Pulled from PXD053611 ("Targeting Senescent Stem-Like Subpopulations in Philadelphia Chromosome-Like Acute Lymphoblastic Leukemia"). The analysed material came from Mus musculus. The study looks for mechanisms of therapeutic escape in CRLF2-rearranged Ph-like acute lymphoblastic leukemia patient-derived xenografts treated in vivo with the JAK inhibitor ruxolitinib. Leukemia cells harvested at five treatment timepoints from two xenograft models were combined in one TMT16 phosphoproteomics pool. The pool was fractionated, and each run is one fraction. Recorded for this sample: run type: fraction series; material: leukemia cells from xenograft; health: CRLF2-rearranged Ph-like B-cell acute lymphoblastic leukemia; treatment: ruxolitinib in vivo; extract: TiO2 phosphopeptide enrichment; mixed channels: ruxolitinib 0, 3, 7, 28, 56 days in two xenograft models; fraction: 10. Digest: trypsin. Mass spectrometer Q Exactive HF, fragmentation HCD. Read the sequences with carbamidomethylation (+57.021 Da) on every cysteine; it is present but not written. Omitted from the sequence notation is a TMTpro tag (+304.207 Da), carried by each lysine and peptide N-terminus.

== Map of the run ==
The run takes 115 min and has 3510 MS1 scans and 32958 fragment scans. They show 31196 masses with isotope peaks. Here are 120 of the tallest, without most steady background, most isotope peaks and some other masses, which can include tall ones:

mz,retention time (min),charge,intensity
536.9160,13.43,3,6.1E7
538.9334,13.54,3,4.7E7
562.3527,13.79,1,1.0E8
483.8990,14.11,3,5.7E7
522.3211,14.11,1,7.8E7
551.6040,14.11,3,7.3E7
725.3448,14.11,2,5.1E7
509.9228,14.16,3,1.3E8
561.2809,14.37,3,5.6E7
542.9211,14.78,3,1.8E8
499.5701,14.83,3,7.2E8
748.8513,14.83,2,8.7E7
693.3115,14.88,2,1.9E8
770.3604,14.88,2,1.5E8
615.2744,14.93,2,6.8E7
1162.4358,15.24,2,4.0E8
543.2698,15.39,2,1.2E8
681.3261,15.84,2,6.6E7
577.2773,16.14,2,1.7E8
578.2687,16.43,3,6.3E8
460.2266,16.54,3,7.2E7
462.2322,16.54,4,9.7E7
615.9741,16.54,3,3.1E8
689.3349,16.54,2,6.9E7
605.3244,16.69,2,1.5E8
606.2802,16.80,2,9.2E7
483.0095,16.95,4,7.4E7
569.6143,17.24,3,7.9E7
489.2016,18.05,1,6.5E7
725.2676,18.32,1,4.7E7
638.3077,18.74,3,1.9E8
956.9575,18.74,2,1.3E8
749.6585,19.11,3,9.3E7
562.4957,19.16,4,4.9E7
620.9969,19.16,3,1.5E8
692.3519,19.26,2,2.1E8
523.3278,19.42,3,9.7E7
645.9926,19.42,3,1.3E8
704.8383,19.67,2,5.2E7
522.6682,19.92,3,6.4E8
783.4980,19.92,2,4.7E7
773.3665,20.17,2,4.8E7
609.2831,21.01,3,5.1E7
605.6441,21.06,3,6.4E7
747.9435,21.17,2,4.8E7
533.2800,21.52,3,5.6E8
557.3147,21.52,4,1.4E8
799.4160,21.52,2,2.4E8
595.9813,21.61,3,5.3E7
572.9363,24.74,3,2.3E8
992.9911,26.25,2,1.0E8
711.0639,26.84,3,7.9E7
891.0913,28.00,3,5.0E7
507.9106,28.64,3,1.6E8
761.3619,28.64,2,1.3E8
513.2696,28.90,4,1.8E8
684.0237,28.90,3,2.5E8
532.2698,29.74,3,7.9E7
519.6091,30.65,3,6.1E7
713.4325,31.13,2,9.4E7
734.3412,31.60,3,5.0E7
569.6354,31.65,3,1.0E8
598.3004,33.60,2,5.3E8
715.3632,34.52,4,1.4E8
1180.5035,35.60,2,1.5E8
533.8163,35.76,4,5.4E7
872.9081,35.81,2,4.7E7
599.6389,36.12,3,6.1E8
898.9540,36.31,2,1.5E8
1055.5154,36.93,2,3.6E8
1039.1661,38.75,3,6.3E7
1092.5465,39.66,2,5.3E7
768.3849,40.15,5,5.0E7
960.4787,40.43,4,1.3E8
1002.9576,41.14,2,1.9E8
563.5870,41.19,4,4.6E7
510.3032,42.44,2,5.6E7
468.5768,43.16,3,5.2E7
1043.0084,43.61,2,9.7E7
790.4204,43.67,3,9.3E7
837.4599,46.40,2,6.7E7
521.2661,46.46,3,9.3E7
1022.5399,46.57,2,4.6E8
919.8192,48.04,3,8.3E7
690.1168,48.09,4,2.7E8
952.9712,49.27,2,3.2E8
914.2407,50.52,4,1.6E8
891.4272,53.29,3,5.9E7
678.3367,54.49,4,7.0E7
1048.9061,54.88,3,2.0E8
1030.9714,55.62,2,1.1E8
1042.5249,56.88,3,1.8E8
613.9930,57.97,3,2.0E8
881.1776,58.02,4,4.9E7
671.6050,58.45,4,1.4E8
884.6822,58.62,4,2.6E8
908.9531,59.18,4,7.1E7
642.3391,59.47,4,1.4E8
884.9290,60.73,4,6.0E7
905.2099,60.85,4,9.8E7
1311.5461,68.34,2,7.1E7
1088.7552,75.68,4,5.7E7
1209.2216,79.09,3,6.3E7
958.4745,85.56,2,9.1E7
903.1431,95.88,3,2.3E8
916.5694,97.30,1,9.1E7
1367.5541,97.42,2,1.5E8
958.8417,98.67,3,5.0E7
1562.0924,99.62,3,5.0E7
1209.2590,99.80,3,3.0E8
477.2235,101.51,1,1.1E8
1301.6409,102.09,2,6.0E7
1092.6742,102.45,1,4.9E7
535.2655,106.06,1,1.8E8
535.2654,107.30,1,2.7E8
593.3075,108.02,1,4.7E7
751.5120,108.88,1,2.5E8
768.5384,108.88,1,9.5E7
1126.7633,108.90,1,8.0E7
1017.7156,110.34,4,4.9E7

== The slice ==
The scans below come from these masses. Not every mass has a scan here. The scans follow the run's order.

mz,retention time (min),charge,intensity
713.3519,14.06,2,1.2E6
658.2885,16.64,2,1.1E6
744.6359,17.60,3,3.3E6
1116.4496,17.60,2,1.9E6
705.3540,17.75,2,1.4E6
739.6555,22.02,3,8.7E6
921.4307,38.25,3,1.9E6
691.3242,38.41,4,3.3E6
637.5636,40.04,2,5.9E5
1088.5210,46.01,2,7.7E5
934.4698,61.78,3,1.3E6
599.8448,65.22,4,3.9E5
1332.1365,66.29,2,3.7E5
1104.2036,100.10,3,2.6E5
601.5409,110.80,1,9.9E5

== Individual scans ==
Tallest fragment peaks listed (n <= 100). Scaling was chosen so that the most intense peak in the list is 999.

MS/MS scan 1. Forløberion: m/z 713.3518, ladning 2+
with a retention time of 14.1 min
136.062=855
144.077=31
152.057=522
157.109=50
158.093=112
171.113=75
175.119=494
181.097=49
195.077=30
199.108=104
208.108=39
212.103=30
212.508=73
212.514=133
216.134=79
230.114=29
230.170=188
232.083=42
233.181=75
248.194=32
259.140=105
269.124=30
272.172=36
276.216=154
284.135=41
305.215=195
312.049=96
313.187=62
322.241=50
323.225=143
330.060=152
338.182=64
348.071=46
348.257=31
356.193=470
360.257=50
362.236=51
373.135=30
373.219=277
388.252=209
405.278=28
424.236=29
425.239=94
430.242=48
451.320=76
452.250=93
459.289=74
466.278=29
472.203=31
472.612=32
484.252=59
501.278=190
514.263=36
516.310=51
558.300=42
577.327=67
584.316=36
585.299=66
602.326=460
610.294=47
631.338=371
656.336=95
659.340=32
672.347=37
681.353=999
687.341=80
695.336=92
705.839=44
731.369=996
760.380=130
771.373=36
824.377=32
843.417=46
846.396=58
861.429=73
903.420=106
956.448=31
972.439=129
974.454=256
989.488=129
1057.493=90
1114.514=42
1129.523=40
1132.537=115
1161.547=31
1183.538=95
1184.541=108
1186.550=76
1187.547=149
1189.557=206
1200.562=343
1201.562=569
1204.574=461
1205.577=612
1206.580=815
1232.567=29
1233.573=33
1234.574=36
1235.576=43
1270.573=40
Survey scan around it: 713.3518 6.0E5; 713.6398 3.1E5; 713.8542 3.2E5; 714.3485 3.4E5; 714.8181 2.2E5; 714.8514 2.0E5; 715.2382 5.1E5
Assigned peaks: 157.109: y1-H2O+ | 158.093: y1-NH3+ | 175.119: y1+ | 259.140: y2-NH3+ | 305.215: whole tag | 356.193: y3-NH3+ | 373.135: internal-AGDE | 373.219: y3+ | 452.250: b1+ | 459.289: b2-CH4SO+ | 484.252: y4-NH3+ | 501.278: y4+ | 516.310: b3-CH4SO+ | 584.316: y5-H2O+ | 585.299: y5-NH3+ | 602.326: y5+ | 631.338: b4-CH4SO+ | 681.353: p-CH4SO++ | 695.336: b4+ | 731.369: y6+ | 760.380: b5-CH4SO+ | 824.377: b5+ | 846.396: y7+ | 861.429: b6-CH4SO+ | 903.420: y8+ | 956.448: y9-H2O+ | 974.454: y9+ | 989.488: b7-CH4SO+ | 1132.537: b8-H2O+ | 1233.573: b9-H2O+ | 1234.574: b9-H2O+ isotope | 1235.576: b9-H2O+ 2nd isotope
Peptide: M(+15.99)AGDETQPTR
Assignment confidence: near certain, 99%

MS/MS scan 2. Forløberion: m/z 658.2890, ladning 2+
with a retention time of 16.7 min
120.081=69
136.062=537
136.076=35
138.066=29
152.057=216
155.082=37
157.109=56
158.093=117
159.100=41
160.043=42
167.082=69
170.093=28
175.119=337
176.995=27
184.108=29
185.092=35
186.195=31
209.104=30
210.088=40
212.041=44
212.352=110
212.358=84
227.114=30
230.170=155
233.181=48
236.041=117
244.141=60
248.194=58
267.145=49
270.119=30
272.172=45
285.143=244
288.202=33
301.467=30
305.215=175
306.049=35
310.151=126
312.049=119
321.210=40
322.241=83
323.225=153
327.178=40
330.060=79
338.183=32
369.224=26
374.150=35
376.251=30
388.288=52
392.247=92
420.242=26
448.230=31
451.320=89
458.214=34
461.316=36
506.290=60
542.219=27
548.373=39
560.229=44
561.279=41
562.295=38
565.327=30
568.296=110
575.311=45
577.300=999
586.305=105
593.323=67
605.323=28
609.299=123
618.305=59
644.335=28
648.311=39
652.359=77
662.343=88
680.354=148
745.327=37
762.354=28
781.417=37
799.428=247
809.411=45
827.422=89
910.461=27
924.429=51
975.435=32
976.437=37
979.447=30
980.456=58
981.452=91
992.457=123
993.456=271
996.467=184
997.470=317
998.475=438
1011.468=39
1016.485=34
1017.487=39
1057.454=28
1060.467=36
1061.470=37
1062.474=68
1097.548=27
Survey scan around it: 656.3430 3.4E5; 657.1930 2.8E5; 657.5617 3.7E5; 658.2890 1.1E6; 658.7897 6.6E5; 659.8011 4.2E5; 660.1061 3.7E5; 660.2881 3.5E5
Assigned peaks: 120.081: imm F | 157.109: y1-H2O+ | 158.093: y1-NH3+ | 175.119: y1+ | 244.141: y2-H3PO4+ | 305.215: whole tag | 392.247: b1+ | 506.290: b2+ | 565.327: a3+ | 575.311: b3-H2O+ | 593.323: b3+ | 609.299: p-H3PO4++ | 652.359: a4+ | 662.343: b4-H2O+ | 680.354: b4+ | 799.428: a5+ | 809.411: b5-H2O+ | 827.422: b5+ | 910.461: b6-CH4SO+
Peptide: SNSSFM(+15.99)S(+79.97)R
Assignment confidence: near certain, 99%

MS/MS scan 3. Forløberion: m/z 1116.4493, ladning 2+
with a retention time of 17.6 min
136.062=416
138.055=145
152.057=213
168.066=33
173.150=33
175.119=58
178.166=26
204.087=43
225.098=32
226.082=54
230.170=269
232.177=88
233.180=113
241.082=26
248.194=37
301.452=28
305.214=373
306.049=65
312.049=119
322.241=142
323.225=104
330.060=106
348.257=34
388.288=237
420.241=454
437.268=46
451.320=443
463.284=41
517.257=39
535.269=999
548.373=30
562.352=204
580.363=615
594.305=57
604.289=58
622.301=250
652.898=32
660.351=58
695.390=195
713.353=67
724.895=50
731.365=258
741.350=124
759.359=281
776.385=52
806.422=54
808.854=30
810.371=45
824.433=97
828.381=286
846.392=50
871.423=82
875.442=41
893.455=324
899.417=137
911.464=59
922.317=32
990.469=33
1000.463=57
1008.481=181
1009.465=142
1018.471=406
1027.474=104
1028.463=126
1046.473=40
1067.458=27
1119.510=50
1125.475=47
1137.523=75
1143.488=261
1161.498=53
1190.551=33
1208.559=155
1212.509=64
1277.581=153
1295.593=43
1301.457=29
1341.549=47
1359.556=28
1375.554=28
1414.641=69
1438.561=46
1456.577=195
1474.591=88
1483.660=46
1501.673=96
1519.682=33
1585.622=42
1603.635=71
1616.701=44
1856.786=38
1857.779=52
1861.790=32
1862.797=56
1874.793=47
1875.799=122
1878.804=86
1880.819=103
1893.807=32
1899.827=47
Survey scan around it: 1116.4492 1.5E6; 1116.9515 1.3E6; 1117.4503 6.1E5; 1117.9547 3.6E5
Assigned peaks: 225.098: internal-SH | 305.214: whole tag | 420.241: b1+ | 451.320: y1+ | 517.257: b2-H2O+ | 535.269: b2+ | 562.352: y2-H2O+ | 580.363: y2+ | 594.305: a3+ | 604.289: b3-H2O+ | 622.301: b3+ | 695.390: y3+ | 731.365: a4+ | 741.350: b4-H2O+ | 759.359: b4+ | 806.422: y4-H2O+ | 824.433: y4+ | 828.381: b5-H3PO4+ | 893.455: y5-H3PO4+ | 899.417: b6-H3PO4+ | 1008.481: y6-H3PO4+ | 1028.463: b7-H3PO4+ | 1067.458: p-H3PO4++ | 1137.523: y7-H3PO4+ | 1143.488: b8-H3PO4+ | 1208.559: y8-H3PO4+ | 1375.554: y9-H3PO4+
Peptide: DDSHS(+79.97)AEDS(+79.97)EDEK
Assignment confidence: near certain, 99%

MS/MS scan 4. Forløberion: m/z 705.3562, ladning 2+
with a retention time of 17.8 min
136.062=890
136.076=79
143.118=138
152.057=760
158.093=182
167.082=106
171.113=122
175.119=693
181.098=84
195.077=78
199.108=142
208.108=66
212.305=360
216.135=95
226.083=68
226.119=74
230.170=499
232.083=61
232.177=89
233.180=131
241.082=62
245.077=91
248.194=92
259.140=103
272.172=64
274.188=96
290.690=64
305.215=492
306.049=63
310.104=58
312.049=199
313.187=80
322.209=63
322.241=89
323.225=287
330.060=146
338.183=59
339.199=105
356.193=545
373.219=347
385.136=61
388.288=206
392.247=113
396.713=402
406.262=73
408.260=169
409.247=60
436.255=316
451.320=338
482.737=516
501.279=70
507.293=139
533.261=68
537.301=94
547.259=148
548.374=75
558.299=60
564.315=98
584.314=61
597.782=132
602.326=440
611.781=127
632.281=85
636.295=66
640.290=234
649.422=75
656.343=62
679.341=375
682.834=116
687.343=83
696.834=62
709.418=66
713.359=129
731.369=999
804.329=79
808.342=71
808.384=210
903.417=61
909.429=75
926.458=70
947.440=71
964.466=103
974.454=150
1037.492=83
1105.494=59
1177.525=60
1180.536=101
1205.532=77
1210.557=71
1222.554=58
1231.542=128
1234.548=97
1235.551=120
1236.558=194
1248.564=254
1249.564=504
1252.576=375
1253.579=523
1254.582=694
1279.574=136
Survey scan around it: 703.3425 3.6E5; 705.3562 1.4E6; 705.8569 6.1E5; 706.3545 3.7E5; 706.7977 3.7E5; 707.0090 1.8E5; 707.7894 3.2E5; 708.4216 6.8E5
Relative to scan 1, this peptide measures about 15.99 Da lighter. Recurring here: scan 1's y1+, y3+, y4+, y5+, y6+, y8+ and y9+. Moved by the same mass: that scan's b1+ to 436.255, b4+ to 679.341, b5+ to 808.384.
Assigned peaks: 158.093: y1-NH3+ | 175.119: y1+ | 259.140: y2-NH3+ | 305.215: whole tag | 356.193: y3-NH3+ | 373.219: y3+ | 408.260: a1+ | 436.255: b1+ | 501.279: y4+ | 507.293: b2+ | 564.315: b3+ | 584.314: y5-H2O+ | 602.326: y5+ | 679.341: b4+ | 713.359: y6-H2O+ | 731.369: y6+ | 808.384: b5+ | 903.417: y8+ | 909.429: b6+ | 974.454: y9+ | 1037.492: b7+
Peptide: MAGDETQPTR
Assignment confidence: near certain, 99%

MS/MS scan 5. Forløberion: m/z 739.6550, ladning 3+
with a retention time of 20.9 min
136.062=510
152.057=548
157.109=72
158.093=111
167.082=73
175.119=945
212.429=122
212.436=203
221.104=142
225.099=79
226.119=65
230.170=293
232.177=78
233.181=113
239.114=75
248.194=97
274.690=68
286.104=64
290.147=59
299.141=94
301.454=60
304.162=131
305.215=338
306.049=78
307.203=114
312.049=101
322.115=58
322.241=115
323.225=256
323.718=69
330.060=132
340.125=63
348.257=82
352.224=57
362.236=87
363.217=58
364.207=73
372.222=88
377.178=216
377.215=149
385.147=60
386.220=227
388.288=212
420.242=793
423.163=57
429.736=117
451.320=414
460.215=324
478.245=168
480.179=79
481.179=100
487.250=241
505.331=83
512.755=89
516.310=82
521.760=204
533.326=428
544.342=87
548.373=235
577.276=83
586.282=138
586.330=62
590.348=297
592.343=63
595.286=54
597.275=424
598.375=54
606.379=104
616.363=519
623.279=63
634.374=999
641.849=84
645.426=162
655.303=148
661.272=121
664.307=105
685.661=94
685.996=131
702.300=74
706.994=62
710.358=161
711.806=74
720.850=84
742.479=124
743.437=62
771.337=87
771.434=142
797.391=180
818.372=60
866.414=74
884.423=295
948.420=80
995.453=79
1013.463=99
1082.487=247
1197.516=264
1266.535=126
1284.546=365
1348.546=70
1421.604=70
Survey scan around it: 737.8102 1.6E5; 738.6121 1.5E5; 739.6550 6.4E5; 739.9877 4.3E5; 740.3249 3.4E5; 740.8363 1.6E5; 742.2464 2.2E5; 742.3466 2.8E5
Assigned peaks: 157.109: y1-H2O+ | 158.093: y1-NH3+ | 175.119: y1+ | 290.147: y2+ | 305.215: whole tag | 322.115: internal-HSD-H2O | 340.125: internal-HSD | 377.178: y3+ | 377.215: b4-H2O++ | 386.220: b4++ | 420.242: b1+ | 429.736: b5++ | 460.215: y4-CH4SO+ | 478.245: b6-H2O++ | 487.250: b6++ | 505.331: a2+ | 521.760: b7-H3PO4++ | 533.326: b2+ | 586.282: b8-H3PO4++ | 597.275: y5-CH4SO+ | 606.379: a3+ | 616.363: b3-H2O+ | 634.374: b3+ | 661.272: y5+ | 706.994: p-H3PO4+++ | 710.358: y6-CH4SO+ | 743.437: a4+ | 771.434: b4+ | 797.391: y7-CH4SO+ | 884.423: y8-CH4SO+ | 948.420: y8+ | 1013.463: y9-CH4SO+ | 1348.546: y12-H3PO4+
Peptide: DLTHSDS(+79.97)ESSLHM(+15.99)SDR
Assignment confidence: likely, 80%
Other possibilities: DLTHS(+79.97)DSESSLHM(+15.99)SDR [long shot, 15%]

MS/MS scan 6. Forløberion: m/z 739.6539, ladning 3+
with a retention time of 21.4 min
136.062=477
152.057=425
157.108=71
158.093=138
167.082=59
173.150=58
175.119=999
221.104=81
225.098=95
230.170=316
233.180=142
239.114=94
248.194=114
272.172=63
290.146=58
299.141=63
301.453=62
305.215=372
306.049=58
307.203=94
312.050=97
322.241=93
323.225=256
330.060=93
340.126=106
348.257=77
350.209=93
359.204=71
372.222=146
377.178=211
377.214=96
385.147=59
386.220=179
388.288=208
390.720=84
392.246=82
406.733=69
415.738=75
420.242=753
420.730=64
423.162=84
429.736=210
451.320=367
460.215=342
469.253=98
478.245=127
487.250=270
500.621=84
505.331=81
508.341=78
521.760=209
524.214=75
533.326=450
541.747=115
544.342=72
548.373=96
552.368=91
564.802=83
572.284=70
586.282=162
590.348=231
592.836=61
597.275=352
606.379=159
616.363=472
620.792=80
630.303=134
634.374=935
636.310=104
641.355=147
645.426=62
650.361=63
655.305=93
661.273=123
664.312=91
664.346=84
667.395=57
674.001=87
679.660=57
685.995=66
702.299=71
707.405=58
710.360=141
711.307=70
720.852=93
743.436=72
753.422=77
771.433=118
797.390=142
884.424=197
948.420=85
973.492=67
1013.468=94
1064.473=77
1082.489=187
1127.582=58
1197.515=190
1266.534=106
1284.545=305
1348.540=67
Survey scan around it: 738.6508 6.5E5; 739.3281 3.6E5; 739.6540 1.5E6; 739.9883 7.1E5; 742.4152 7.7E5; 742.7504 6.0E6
Assigned peaks: 157.108: y1-H2O+ | 158.093: y1-NH3+ | 175.119: y1+ | 221.104: internal-TH-H2O | 225.098: internal-HS | 239.114: internal-TH | 290.146: y2+ | 305.215: whole tag | 340.126: internal-HSD | 377.178: y3+ | 377.214: b4-H2O++ | 386.220: b4++ | 392.246: a1+ | 420.242: b1+ | 420.730: b5-H2O++ | 429.736: b5++ | 460.215: y4-CH4SO+ | 478.245: b6-H2O++ | 487.250: b6++ | 505.331: a2+ | 521.760: b7-H3PO4++ | 524.214: y4+ | 533.326: b2+ | 586.282: b8-H3PO4++ | 597.275: y5-CH4SO+ | 606.379: a3+ | 616.363: b3-H2O+ | 634.374: b3+ | 661.273: y5+ | 710.360: y6-CH4SO+ | 743.436: a4+ | 753.422: b4-H2O+ | 771.433: b4+ | 797.390: y7-CH4SO+ | 884.424: y8-CH4SO+ | 948.420: y8+ | 973.492: b6+ | 1013.468: y9-CH4SO+ | 1348.540: y12-H3PO4+
Peptide: DLTHSDS(+79.97)ESSLHM(+15.99)SDR
Assignment confidence: very likely, 90%
Other possibilities: DLTHS(+79.97)DSESSLHM(+15.99)SDR [long shot, 5%]

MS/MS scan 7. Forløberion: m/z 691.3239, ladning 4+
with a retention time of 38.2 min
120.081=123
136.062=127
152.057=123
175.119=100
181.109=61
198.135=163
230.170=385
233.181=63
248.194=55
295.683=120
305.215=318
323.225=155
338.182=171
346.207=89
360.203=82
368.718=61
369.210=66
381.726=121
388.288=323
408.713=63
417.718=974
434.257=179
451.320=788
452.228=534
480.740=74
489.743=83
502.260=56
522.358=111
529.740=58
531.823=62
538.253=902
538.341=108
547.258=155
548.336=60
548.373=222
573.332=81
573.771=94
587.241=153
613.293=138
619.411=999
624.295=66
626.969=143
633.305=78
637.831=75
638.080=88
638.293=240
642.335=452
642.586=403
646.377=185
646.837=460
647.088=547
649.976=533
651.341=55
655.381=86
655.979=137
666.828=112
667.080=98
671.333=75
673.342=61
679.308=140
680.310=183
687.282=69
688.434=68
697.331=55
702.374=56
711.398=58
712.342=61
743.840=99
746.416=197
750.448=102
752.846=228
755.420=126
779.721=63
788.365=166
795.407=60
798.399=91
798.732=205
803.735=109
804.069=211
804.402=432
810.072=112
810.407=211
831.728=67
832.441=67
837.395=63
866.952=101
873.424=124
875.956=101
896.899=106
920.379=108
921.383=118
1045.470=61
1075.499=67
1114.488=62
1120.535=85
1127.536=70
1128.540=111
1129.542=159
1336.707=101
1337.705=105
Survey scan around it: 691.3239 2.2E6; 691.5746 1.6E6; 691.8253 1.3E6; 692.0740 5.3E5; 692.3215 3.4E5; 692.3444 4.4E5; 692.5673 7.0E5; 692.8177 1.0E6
Assigned peaks: 120.081: imm F | 295.683: b2++ | 305.215: whole tag | 360.203: b3++ | 408.713: b4-H2O++ | 417.718: b4++ | 434.257: b1+ | 451.320: y1+ | 452.228: b5-H3PO4++ | 480.740: b6-H3PO4++ | 522.358: y2+ | 531.823: y7-H3PO4++ | 538.253: b7-H3PO4++ | 573.332: b2-NH3+ | 573.771: b8-H3PO4++ | 587.241: b7++ | 619.411: y3+ | 638.293: b9-H3PO4++ | 646.377: y9-H3PO4++ | 666.828: p-H3PO4++++ | 667.080: p-H3PO4++++ isotope | 687.282: b9++ | 688.434: y4-H3PO4+ | 702.374: b3-NH3+ | 746.416: y11-H3PO4++ | 752.846: b11-H3PO4++ | 788.365: b12-H3PO4++ | 795.407: y11++ | 832.441: y13-H3PO4++ | 1075.499: b7-H3PO4+
Peptide: EREDS(+79.97)GDAETQAFRS(+79.97)PAK
Assignment confidence: near certain, 99%

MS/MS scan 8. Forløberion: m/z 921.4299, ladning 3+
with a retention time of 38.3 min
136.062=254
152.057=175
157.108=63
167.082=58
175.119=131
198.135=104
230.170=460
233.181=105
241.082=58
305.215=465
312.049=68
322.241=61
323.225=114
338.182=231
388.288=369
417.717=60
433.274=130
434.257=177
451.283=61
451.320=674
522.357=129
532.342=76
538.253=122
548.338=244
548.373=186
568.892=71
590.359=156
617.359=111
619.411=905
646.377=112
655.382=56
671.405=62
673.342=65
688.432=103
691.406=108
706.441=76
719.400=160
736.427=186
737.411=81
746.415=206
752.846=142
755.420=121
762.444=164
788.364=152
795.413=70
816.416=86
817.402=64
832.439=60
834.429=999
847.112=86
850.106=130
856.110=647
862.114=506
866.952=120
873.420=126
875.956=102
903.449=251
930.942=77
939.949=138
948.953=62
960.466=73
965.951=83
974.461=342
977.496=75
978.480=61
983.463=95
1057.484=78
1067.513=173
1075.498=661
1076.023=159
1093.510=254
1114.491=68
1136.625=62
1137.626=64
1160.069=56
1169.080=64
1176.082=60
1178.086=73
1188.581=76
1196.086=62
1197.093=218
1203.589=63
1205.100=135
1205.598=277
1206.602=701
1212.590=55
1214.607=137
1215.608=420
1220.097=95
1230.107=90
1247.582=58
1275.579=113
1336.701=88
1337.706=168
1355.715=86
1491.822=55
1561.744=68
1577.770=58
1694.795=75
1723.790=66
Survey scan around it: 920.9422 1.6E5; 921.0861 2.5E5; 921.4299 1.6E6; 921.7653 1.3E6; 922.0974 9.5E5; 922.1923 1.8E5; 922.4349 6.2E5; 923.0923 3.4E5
Same neutral mass as scan 7, in a different charge state and at about the same time. Recurring here: scan 7's b1+, b4++, y1+, y2+ and y3+.
Assigned peaks: 305.215: whole tag | 417.717: b4++ | 434.257: b1+ | 451.320: y1+ | 522.357: y2+ | 538.253: b7-H3PO4++ | 590.359: b2+ | 619.411: y3+ | 646.377: y9-H3PO4++ | 688.432: y4-H3PO4+ | 691.406: a3+ | 719.400: b3+ | 746.415: y11-H3PO4++ | 752.846: b11-H3PO4++ | 788.364: b12-H3PO4++ | 816.416: b4-H2O+ | 817.402: b4-NH3+ | 832.439: y13-H3PO4++ | 834.429: b4+ | 903.449: b5-H3PO4+ | 939.949: b14-H3PO4++ | 960.466: b6-H3PO4+ | 1075.498: b7-H3PO4+ | 1275.579: b9-H3PO4+ | 1491.822: y11-H3PO4+
Peptide: EREDS(+79.97)GDAETQAFRS(+79.97)PAK
Assignment confidence: near certain, 99%

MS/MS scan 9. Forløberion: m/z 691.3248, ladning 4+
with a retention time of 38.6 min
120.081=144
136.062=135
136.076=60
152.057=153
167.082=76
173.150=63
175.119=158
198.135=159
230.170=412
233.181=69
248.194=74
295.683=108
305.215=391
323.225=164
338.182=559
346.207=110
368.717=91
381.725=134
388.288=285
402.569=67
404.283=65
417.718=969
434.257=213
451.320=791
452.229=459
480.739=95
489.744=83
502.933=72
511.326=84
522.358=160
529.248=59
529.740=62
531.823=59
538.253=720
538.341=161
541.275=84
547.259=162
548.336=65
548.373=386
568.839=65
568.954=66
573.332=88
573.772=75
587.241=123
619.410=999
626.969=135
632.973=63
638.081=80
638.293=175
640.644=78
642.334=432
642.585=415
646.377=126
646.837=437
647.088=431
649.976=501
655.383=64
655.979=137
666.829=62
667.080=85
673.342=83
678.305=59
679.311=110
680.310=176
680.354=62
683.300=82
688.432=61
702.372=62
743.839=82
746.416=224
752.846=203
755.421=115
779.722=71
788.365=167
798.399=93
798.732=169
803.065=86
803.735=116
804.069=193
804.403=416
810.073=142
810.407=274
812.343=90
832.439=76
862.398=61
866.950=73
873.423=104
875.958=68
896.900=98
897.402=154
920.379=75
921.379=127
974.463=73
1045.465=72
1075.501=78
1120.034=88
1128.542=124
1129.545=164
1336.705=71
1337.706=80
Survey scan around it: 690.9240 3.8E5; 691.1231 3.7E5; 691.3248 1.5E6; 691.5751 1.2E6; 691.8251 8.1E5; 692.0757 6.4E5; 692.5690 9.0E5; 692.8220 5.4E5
The same neutral mass as scan 8, in a different charge state and at about the same time. Shared peaks include scan 8's b1+, b4++, y1+, y2+ and y3+.
Assigned peaks: 120.081: imm F | 295.683: b2++ | 305.215: whole tag | 417.718: b4++ | 434.257: b1+ | 451.320: y1+ | 452.229: b5-H3PO4++ | 480.739: b6-H3PO4++ | 522.358: y2+ | 531.823: y7-H3PO4++ | 538.253: b7-H3PO4++ | 568.954: y12+++ | 573.332: b2-NH3+ | 573.772: b8-H3PO4++ | 587.241: b7++ | 619.410: y3+ | 638.293: b9-H3PO4++ | 646.377: y9-H3PO4++ | 666.829: p-H3PO4++++ | 667.080: p-H3PO4++++ isotope | 688.432: y4-H3PO4+ | 702.372: b3-NH3+ | 746.416: y11-H3PO4++ | 752.846: b11-H3PO4++ | 788.365: b12-H3PO4++ | 832.439: y13-H3PO4++ | 1075.501: b7-H3PO4+
Peptide: EREDS(+79.97)GDAETQAFRS(+79.97)PAK
Assignment confidence: near certain, 99%

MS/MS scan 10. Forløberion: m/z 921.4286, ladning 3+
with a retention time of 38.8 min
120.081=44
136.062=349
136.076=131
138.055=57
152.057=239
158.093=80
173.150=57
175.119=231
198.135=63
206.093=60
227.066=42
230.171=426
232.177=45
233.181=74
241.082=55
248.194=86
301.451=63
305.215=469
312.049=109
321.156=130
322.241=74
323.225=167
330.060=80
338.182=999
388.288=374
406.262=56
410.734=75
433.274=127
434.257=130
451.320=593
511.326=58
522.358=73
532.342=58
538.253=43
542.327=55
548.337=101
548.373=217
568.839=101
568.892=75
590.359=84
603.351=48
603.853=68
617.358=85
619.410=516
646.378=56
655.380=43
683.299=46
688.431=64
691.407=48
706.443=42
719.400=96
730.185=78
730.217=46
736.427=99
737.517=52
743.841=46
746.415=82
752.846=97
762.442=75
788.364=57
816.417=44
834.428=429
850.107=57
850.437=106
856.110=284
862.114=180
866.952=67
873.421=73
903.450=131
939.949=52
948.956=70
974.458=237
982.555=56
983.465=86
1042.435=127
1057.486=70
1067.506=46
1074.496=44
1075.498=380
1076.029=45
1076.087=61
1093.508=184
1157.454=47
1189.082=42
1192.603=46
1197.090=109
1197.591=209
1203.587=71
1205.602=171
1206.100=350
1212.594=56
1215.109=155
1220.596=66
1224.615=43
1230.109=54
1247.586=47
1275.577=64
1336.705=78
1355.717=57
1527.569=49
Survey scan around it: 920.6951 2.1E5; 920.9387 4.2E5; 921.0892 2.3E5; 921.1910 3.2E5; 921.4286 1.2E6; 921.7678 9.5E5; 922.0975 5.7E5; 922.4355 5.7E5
The same neutral mass as scan 7, in a different charge state. Shared peaks include that scan's b1+, y1+, y2+ and y3+.
Assigned peaks: 120.081: imm F | 305.215: whole tag | 406.262: a1+ | 434.257: b1+ | 451.320: y1+ | 522.358: y2+ | 538.253: b7-H3PO4++ | 590.359: b2+ | 619.410: y3+ | 646.378: y9-H3PO4++ | 688.431: y4-H3PO4+ | 691.407: a3+ | 719.400: b3+ | 746.415: y11-H3PO4++ | 752.846: b11-H3PO4++ | 788.364: b12-H3PO4++ | 816.417: b4-H2O+ | 834.428: b4+ | 903.450: b5-H3PO4+ | 939.949: b14-H3PO4++ | 1075.498: b7-H3PO4+ | 1275.577: b9-H3PO4+
Peptide: EREDS(+79.97)GDAETQAFRS(+79.97)PAK
Assignment confidence: near certain, 98%

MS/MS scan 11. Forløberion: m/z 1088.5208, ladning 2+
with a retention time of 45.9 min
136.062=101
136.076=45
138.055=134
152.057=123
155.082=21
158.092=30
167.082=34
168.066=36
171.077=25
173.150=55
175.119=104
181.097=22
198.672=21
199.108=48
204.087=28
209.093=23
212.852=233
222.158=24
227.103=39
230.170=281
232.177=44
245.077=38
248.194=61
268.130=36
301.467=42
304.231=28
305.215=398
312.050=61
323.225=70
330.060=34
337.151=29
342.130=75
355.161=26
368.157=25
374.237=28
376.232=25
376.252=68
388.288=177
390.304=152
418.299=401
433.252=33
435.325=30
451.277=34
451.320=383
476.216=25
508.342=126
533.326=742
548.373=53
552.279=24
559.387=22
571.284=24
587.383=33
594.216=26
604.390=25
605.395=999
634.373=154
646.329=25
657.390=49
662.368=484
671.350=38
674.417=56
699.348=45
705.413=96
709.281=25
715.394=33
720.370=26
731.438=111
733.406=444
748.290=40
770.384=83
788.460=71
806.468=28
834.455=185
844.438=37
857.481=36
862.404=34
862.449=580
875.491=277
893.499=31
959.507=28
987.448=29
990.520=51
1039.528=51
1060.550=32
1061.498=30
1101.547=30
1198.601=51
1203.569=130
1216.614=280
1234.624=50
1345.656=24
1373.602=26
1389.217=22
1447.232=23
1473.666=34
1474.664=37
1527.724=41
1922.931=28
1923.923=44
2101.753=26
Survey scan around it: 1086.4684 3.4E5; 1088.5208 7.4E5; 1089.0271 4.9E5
Assigned peaks: 155.082: internal-PG | 199.108: internal-EP-CO | 209.093: internal-EP-H2O | 227.103: internal-EP | 245.077: internal-DE | 305.215: whole tag | 342.130: internal-PED | 390.304: a1+ | 418.299: b1+ | 451.320: y1+ | 508.342: y2+ | 533.326: b2+ | 587.383: y3-H2O+ | 605.395: y3+ | 634.373: a3+ | 662.368: b3+ | 674.417: y4-H3PO4+ | 705.413: a4+ | 715.394: b4-H2O+ | 731.438: y5-H3PO4+ | 733.406: b4+ | 788.460: y6-H3PO4+ | 834.455: a5+ | 844.438: b5-H2O+ | 862.449: b5+ | 875.491: y7-H3PO4+ | 959.507: b6+ | 990.520: y8-H3PO4+ | 1039.528: p-H3PO4++ | 1203.569: b8+ | 1216.614: y10-H3PO4+ | 1345.656: y11-H3PO4+ | 1473.666: b12-H3PO4+ | 1474.664: b12-H3PO4+ isotope
Peptide: LDEAEPEDSGGS(+79.97)PGK
Assignment confidence: very likely, 95%

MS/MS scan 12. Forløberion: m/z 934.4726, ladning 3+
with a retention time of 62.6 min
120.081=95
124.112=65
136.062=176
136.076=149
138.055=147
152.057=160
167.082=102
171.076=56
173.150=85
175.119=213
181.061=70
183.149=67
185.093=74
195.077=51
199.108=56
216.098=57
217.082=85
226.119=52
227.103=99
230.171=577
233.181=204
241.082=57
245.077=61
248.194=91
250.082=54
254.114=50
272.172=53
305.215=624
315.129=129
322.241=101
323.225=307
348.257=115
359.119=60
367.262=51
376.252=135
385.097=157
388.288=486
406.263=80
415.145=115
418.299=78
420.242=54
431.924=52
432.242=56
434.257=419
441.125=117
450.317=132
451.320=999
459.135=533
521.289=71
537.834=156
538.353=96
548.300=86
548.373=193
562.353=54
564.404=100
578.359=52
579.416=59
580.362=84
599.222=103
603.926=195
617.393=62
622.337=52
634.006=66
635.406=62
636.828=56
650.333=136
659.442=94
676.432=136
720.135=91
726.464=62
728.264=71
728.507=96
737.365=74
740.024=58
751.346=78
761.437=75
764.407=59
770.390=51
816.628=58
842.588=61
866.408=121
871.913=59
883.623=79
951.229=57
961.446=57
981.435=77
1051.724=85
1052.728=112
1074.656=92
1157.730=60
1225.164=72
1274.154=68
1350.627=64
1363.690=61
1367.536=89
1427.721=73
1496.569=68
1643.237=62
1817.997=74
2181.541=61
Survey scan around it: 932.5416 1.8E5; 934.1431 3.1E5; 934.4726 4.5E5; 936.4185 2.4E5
Assigned peaks: 305.215: whole tag | 406.263: a1+ | 434.257: b1+ | 451.320: y1+ | 521.289: b2+ | 603.926: y5++ | 622.337: a3+ | 650.333: b3+ | 659.442: y6-H2O++ | 737.365: b4+ | 866.408: b5+ | 883.623: y2+ | 981.435: b6+ | 1367.536: b10-H3PO4+
Peptide: ESESEDS(+79.97)SDDEPLIKK via the M+1 peak
Assignment confidence: toss-up, 55%
Other possibilities: ESESEDSS(+79.97)DDEPLIKK via the M+1 peak [toss-up, 40%]

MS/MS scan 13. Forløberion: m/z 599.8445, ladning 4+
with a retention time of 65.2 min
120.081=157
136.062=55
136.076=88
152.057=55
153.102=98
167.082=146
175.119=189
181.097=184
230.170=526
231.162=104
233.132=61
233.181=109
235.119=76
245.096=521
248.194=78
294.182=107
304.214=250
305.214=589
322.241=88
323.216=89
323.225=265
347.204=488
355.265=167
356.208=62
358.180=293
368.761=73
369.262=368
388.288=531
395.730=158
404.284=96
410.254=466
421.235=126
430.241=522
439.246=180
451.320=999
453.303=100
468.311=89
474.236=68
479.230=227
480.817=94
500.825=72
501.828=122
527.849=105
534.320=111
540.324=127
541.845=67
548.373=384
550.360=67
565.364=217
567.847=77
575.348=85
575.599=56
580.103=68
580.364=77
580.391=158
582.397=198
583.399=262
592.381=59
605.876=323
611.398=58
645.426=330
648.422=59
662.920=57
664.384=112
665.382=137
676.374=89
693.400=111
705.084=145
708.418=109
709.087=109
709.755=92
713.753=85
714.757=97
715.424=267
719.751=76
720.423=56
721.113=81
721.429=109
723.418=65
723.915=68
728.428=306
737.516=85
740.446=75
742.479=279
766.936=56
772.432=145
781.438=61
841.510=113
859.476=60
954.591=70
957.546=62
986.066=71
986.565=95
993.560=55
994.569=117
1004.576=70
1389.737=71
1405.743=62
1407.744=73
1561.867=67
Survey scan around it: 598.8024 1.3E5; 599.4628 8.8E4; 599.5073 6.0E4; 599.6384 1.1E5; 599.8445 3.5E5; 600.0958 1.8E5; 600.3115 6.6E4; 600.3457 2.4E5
Assigned peaks: 120.081: imm F | 304.214: y2++ | 305.214: whole tag | 369.262: b1++ | 410.254: y4++ | 451.320: y1+ | 468.311: b3++ | 541.845: b4++ | 575.348: p-H3PO4++++ | 575.599: p-H3PO4++++ isotope | 605.876: b5++ | 737.516: b1+ | 740.446: b8-H3PO4++ | 781.438: y11-H3PO4++ | 1561.867: y11-H3PO4+
Peptide: KPTFQLSS(+79.97)PDRK
Assignment confidence: likely, 70%
Other possibilities: KPTFQLS(+79.97)SPDRK [long shot, 25%]

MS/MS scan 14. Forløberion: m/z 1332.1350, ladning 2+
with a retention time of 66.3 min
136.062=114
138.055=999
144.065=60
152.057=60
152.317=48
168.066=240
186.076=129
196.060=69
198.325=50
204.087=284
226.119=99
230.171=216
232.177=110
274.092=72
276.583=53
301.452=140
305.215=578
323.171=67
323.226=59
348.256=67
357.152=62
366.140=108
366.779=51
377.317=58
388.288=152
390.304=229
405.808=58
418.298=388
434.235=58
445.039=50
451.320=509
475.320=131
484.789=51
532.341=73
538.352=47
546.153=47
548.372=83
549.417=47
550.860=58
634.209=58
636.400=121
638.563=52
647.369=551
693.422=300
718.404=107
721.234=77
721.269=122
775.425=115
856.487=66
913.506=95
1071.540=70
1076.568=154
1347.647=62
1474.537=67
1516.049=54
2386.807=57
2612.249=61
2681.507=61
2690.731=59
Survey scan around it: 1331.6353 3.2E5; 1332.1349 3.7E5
Assigned peaks: 305.215: whole tag | 390.304: a1+ | 418.298: b1+ | 451.320: y1+ | 475.320: b2+ | 532.341: b3+ | 636.400: y3+ | 647.369: b4+ | 693.422: y4+ | 718.404: b5+ | 775.425: b6+ | 856.487: y5+ | 913.506: y6+ | 1076.568: y7+
Peptide: IGGDAGT(+79.97)SLNSNDYGYGGQK via the M+1 peak
Assignment confidence: toss-up, 45%
Other possibilities: IGGDAGTS(+79.97)LNSNDYGYGGQK via the M+1 peak [long shot, 30%]; IGGDAGTSLNS(+79.97)NDYGYGGQK via the M+1 peak [long shot, 15%]; IGGDAGT(+79.97)SLNSN(+0.98)DYGYGGQK [long shot, 5%]

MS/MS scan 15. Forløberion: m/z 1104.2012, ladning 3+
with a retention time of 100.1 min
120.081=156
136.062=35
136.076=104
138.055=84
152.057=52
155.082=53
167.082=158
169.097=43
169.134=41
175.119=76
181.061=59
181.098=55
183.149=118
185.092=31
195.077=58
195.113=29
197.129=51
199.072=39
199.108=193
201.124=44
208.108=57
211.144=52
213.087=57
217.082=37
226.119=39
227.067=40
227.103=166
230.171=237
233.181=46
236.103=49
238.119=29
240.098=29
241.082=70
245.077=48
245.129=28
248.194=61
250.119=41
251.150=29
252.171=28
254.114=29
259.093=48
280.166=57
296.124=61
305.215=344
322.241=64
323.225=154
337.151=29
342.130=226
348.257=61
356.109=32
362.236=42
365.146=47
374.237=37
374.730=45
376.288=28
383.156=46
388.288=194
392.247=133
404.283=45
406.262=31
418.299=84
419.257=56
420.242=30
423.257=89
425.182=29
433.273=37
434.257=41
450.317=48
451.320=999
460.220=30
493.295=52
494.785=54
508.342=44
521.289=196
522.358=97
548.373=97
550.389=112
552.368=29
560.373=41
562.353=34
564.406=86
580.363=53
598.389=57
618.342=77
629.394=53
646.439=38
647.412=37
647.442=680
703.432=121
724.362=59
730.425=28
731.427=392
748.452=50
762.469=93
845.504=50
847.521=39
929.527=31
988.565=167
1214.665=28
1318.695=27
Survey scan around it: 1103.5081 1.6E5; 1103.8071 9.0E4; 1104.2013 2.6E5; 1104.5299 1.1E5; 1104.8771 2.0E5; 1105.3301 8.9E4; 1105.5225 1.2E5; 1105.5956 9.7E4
Assigned peaks: 120.081: imm F | 305.215: whole tag | 342.130: internal-PED | 392.247: b1+ | 451.320: y1+ | 460.220: internal-PTFN | 493.295: a2+ | 494.785: y6++ | 521.289: b2+ | 550.389: y2+ | 618.342: b3+ | 647.442: y3+ | 703.432: a4+ | 731.427: b4+ | 762.469: y4+ | 929.527: b6+ | 988.565: y6+ | 1214.665: y8+ | 1318.695: b9+
Peptide: SEPLPTFNQFS(+79.97)PISS(+79.97)PEPEDPVK
Assignment confidence: toss-up, 60%
Other possibilities: SEPLPTFNQFS(+79.97)PIS(+79.97)SPEPEDPVK [long shot, 20%]; SEPLPTFNQFSPIS(+79.97)S(+79.97)PEPEDPVK [long shot, 20%]

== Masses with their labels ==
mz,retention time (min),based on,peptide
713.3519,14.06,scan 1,M(+15.99)AGDETQPTR
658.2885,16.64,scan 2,SNSSFM(+15.99)S(+79.97)R
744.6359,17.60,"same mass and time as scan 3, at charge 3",DDSHS(+79.97)AEDS(+79.97)EDEK
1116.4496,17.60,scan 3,DDSHS(+79.97)AEDS(+79.97)EDEK
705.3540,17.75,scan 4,MAGDETQPTR
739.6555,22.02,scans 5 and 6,DLTHSDS(+79.97)ESSLHM(+15.99)SDR (site uncertain)
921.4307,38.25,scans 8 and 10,EREDS(+79.97)GDAETQAFRS(+79.97)PAK
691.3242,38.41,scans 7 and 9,EREDS(+79.97)GDAETQAFRS(+79.97)PAK
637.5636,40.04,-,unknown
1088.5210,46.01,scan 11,LDEAEPEDSGGS(+79.97)PGK
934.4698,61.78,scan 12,ESESEDS(+79.97)SDDEPLIKK via the M+1 peak (site uncertain)
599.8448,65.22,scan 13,KPTFQLSS(+79.97)PDRK (site uncertain)
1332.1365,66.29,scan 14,IGGDAGT(+79.97)SLNSNDYGYGGQK via the M+1 peak (modification uncertain)
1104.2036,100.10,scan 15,SEPLPTFNQFS(+79.97)PISS(+79.97)PEPEDPVK (site uncertain)
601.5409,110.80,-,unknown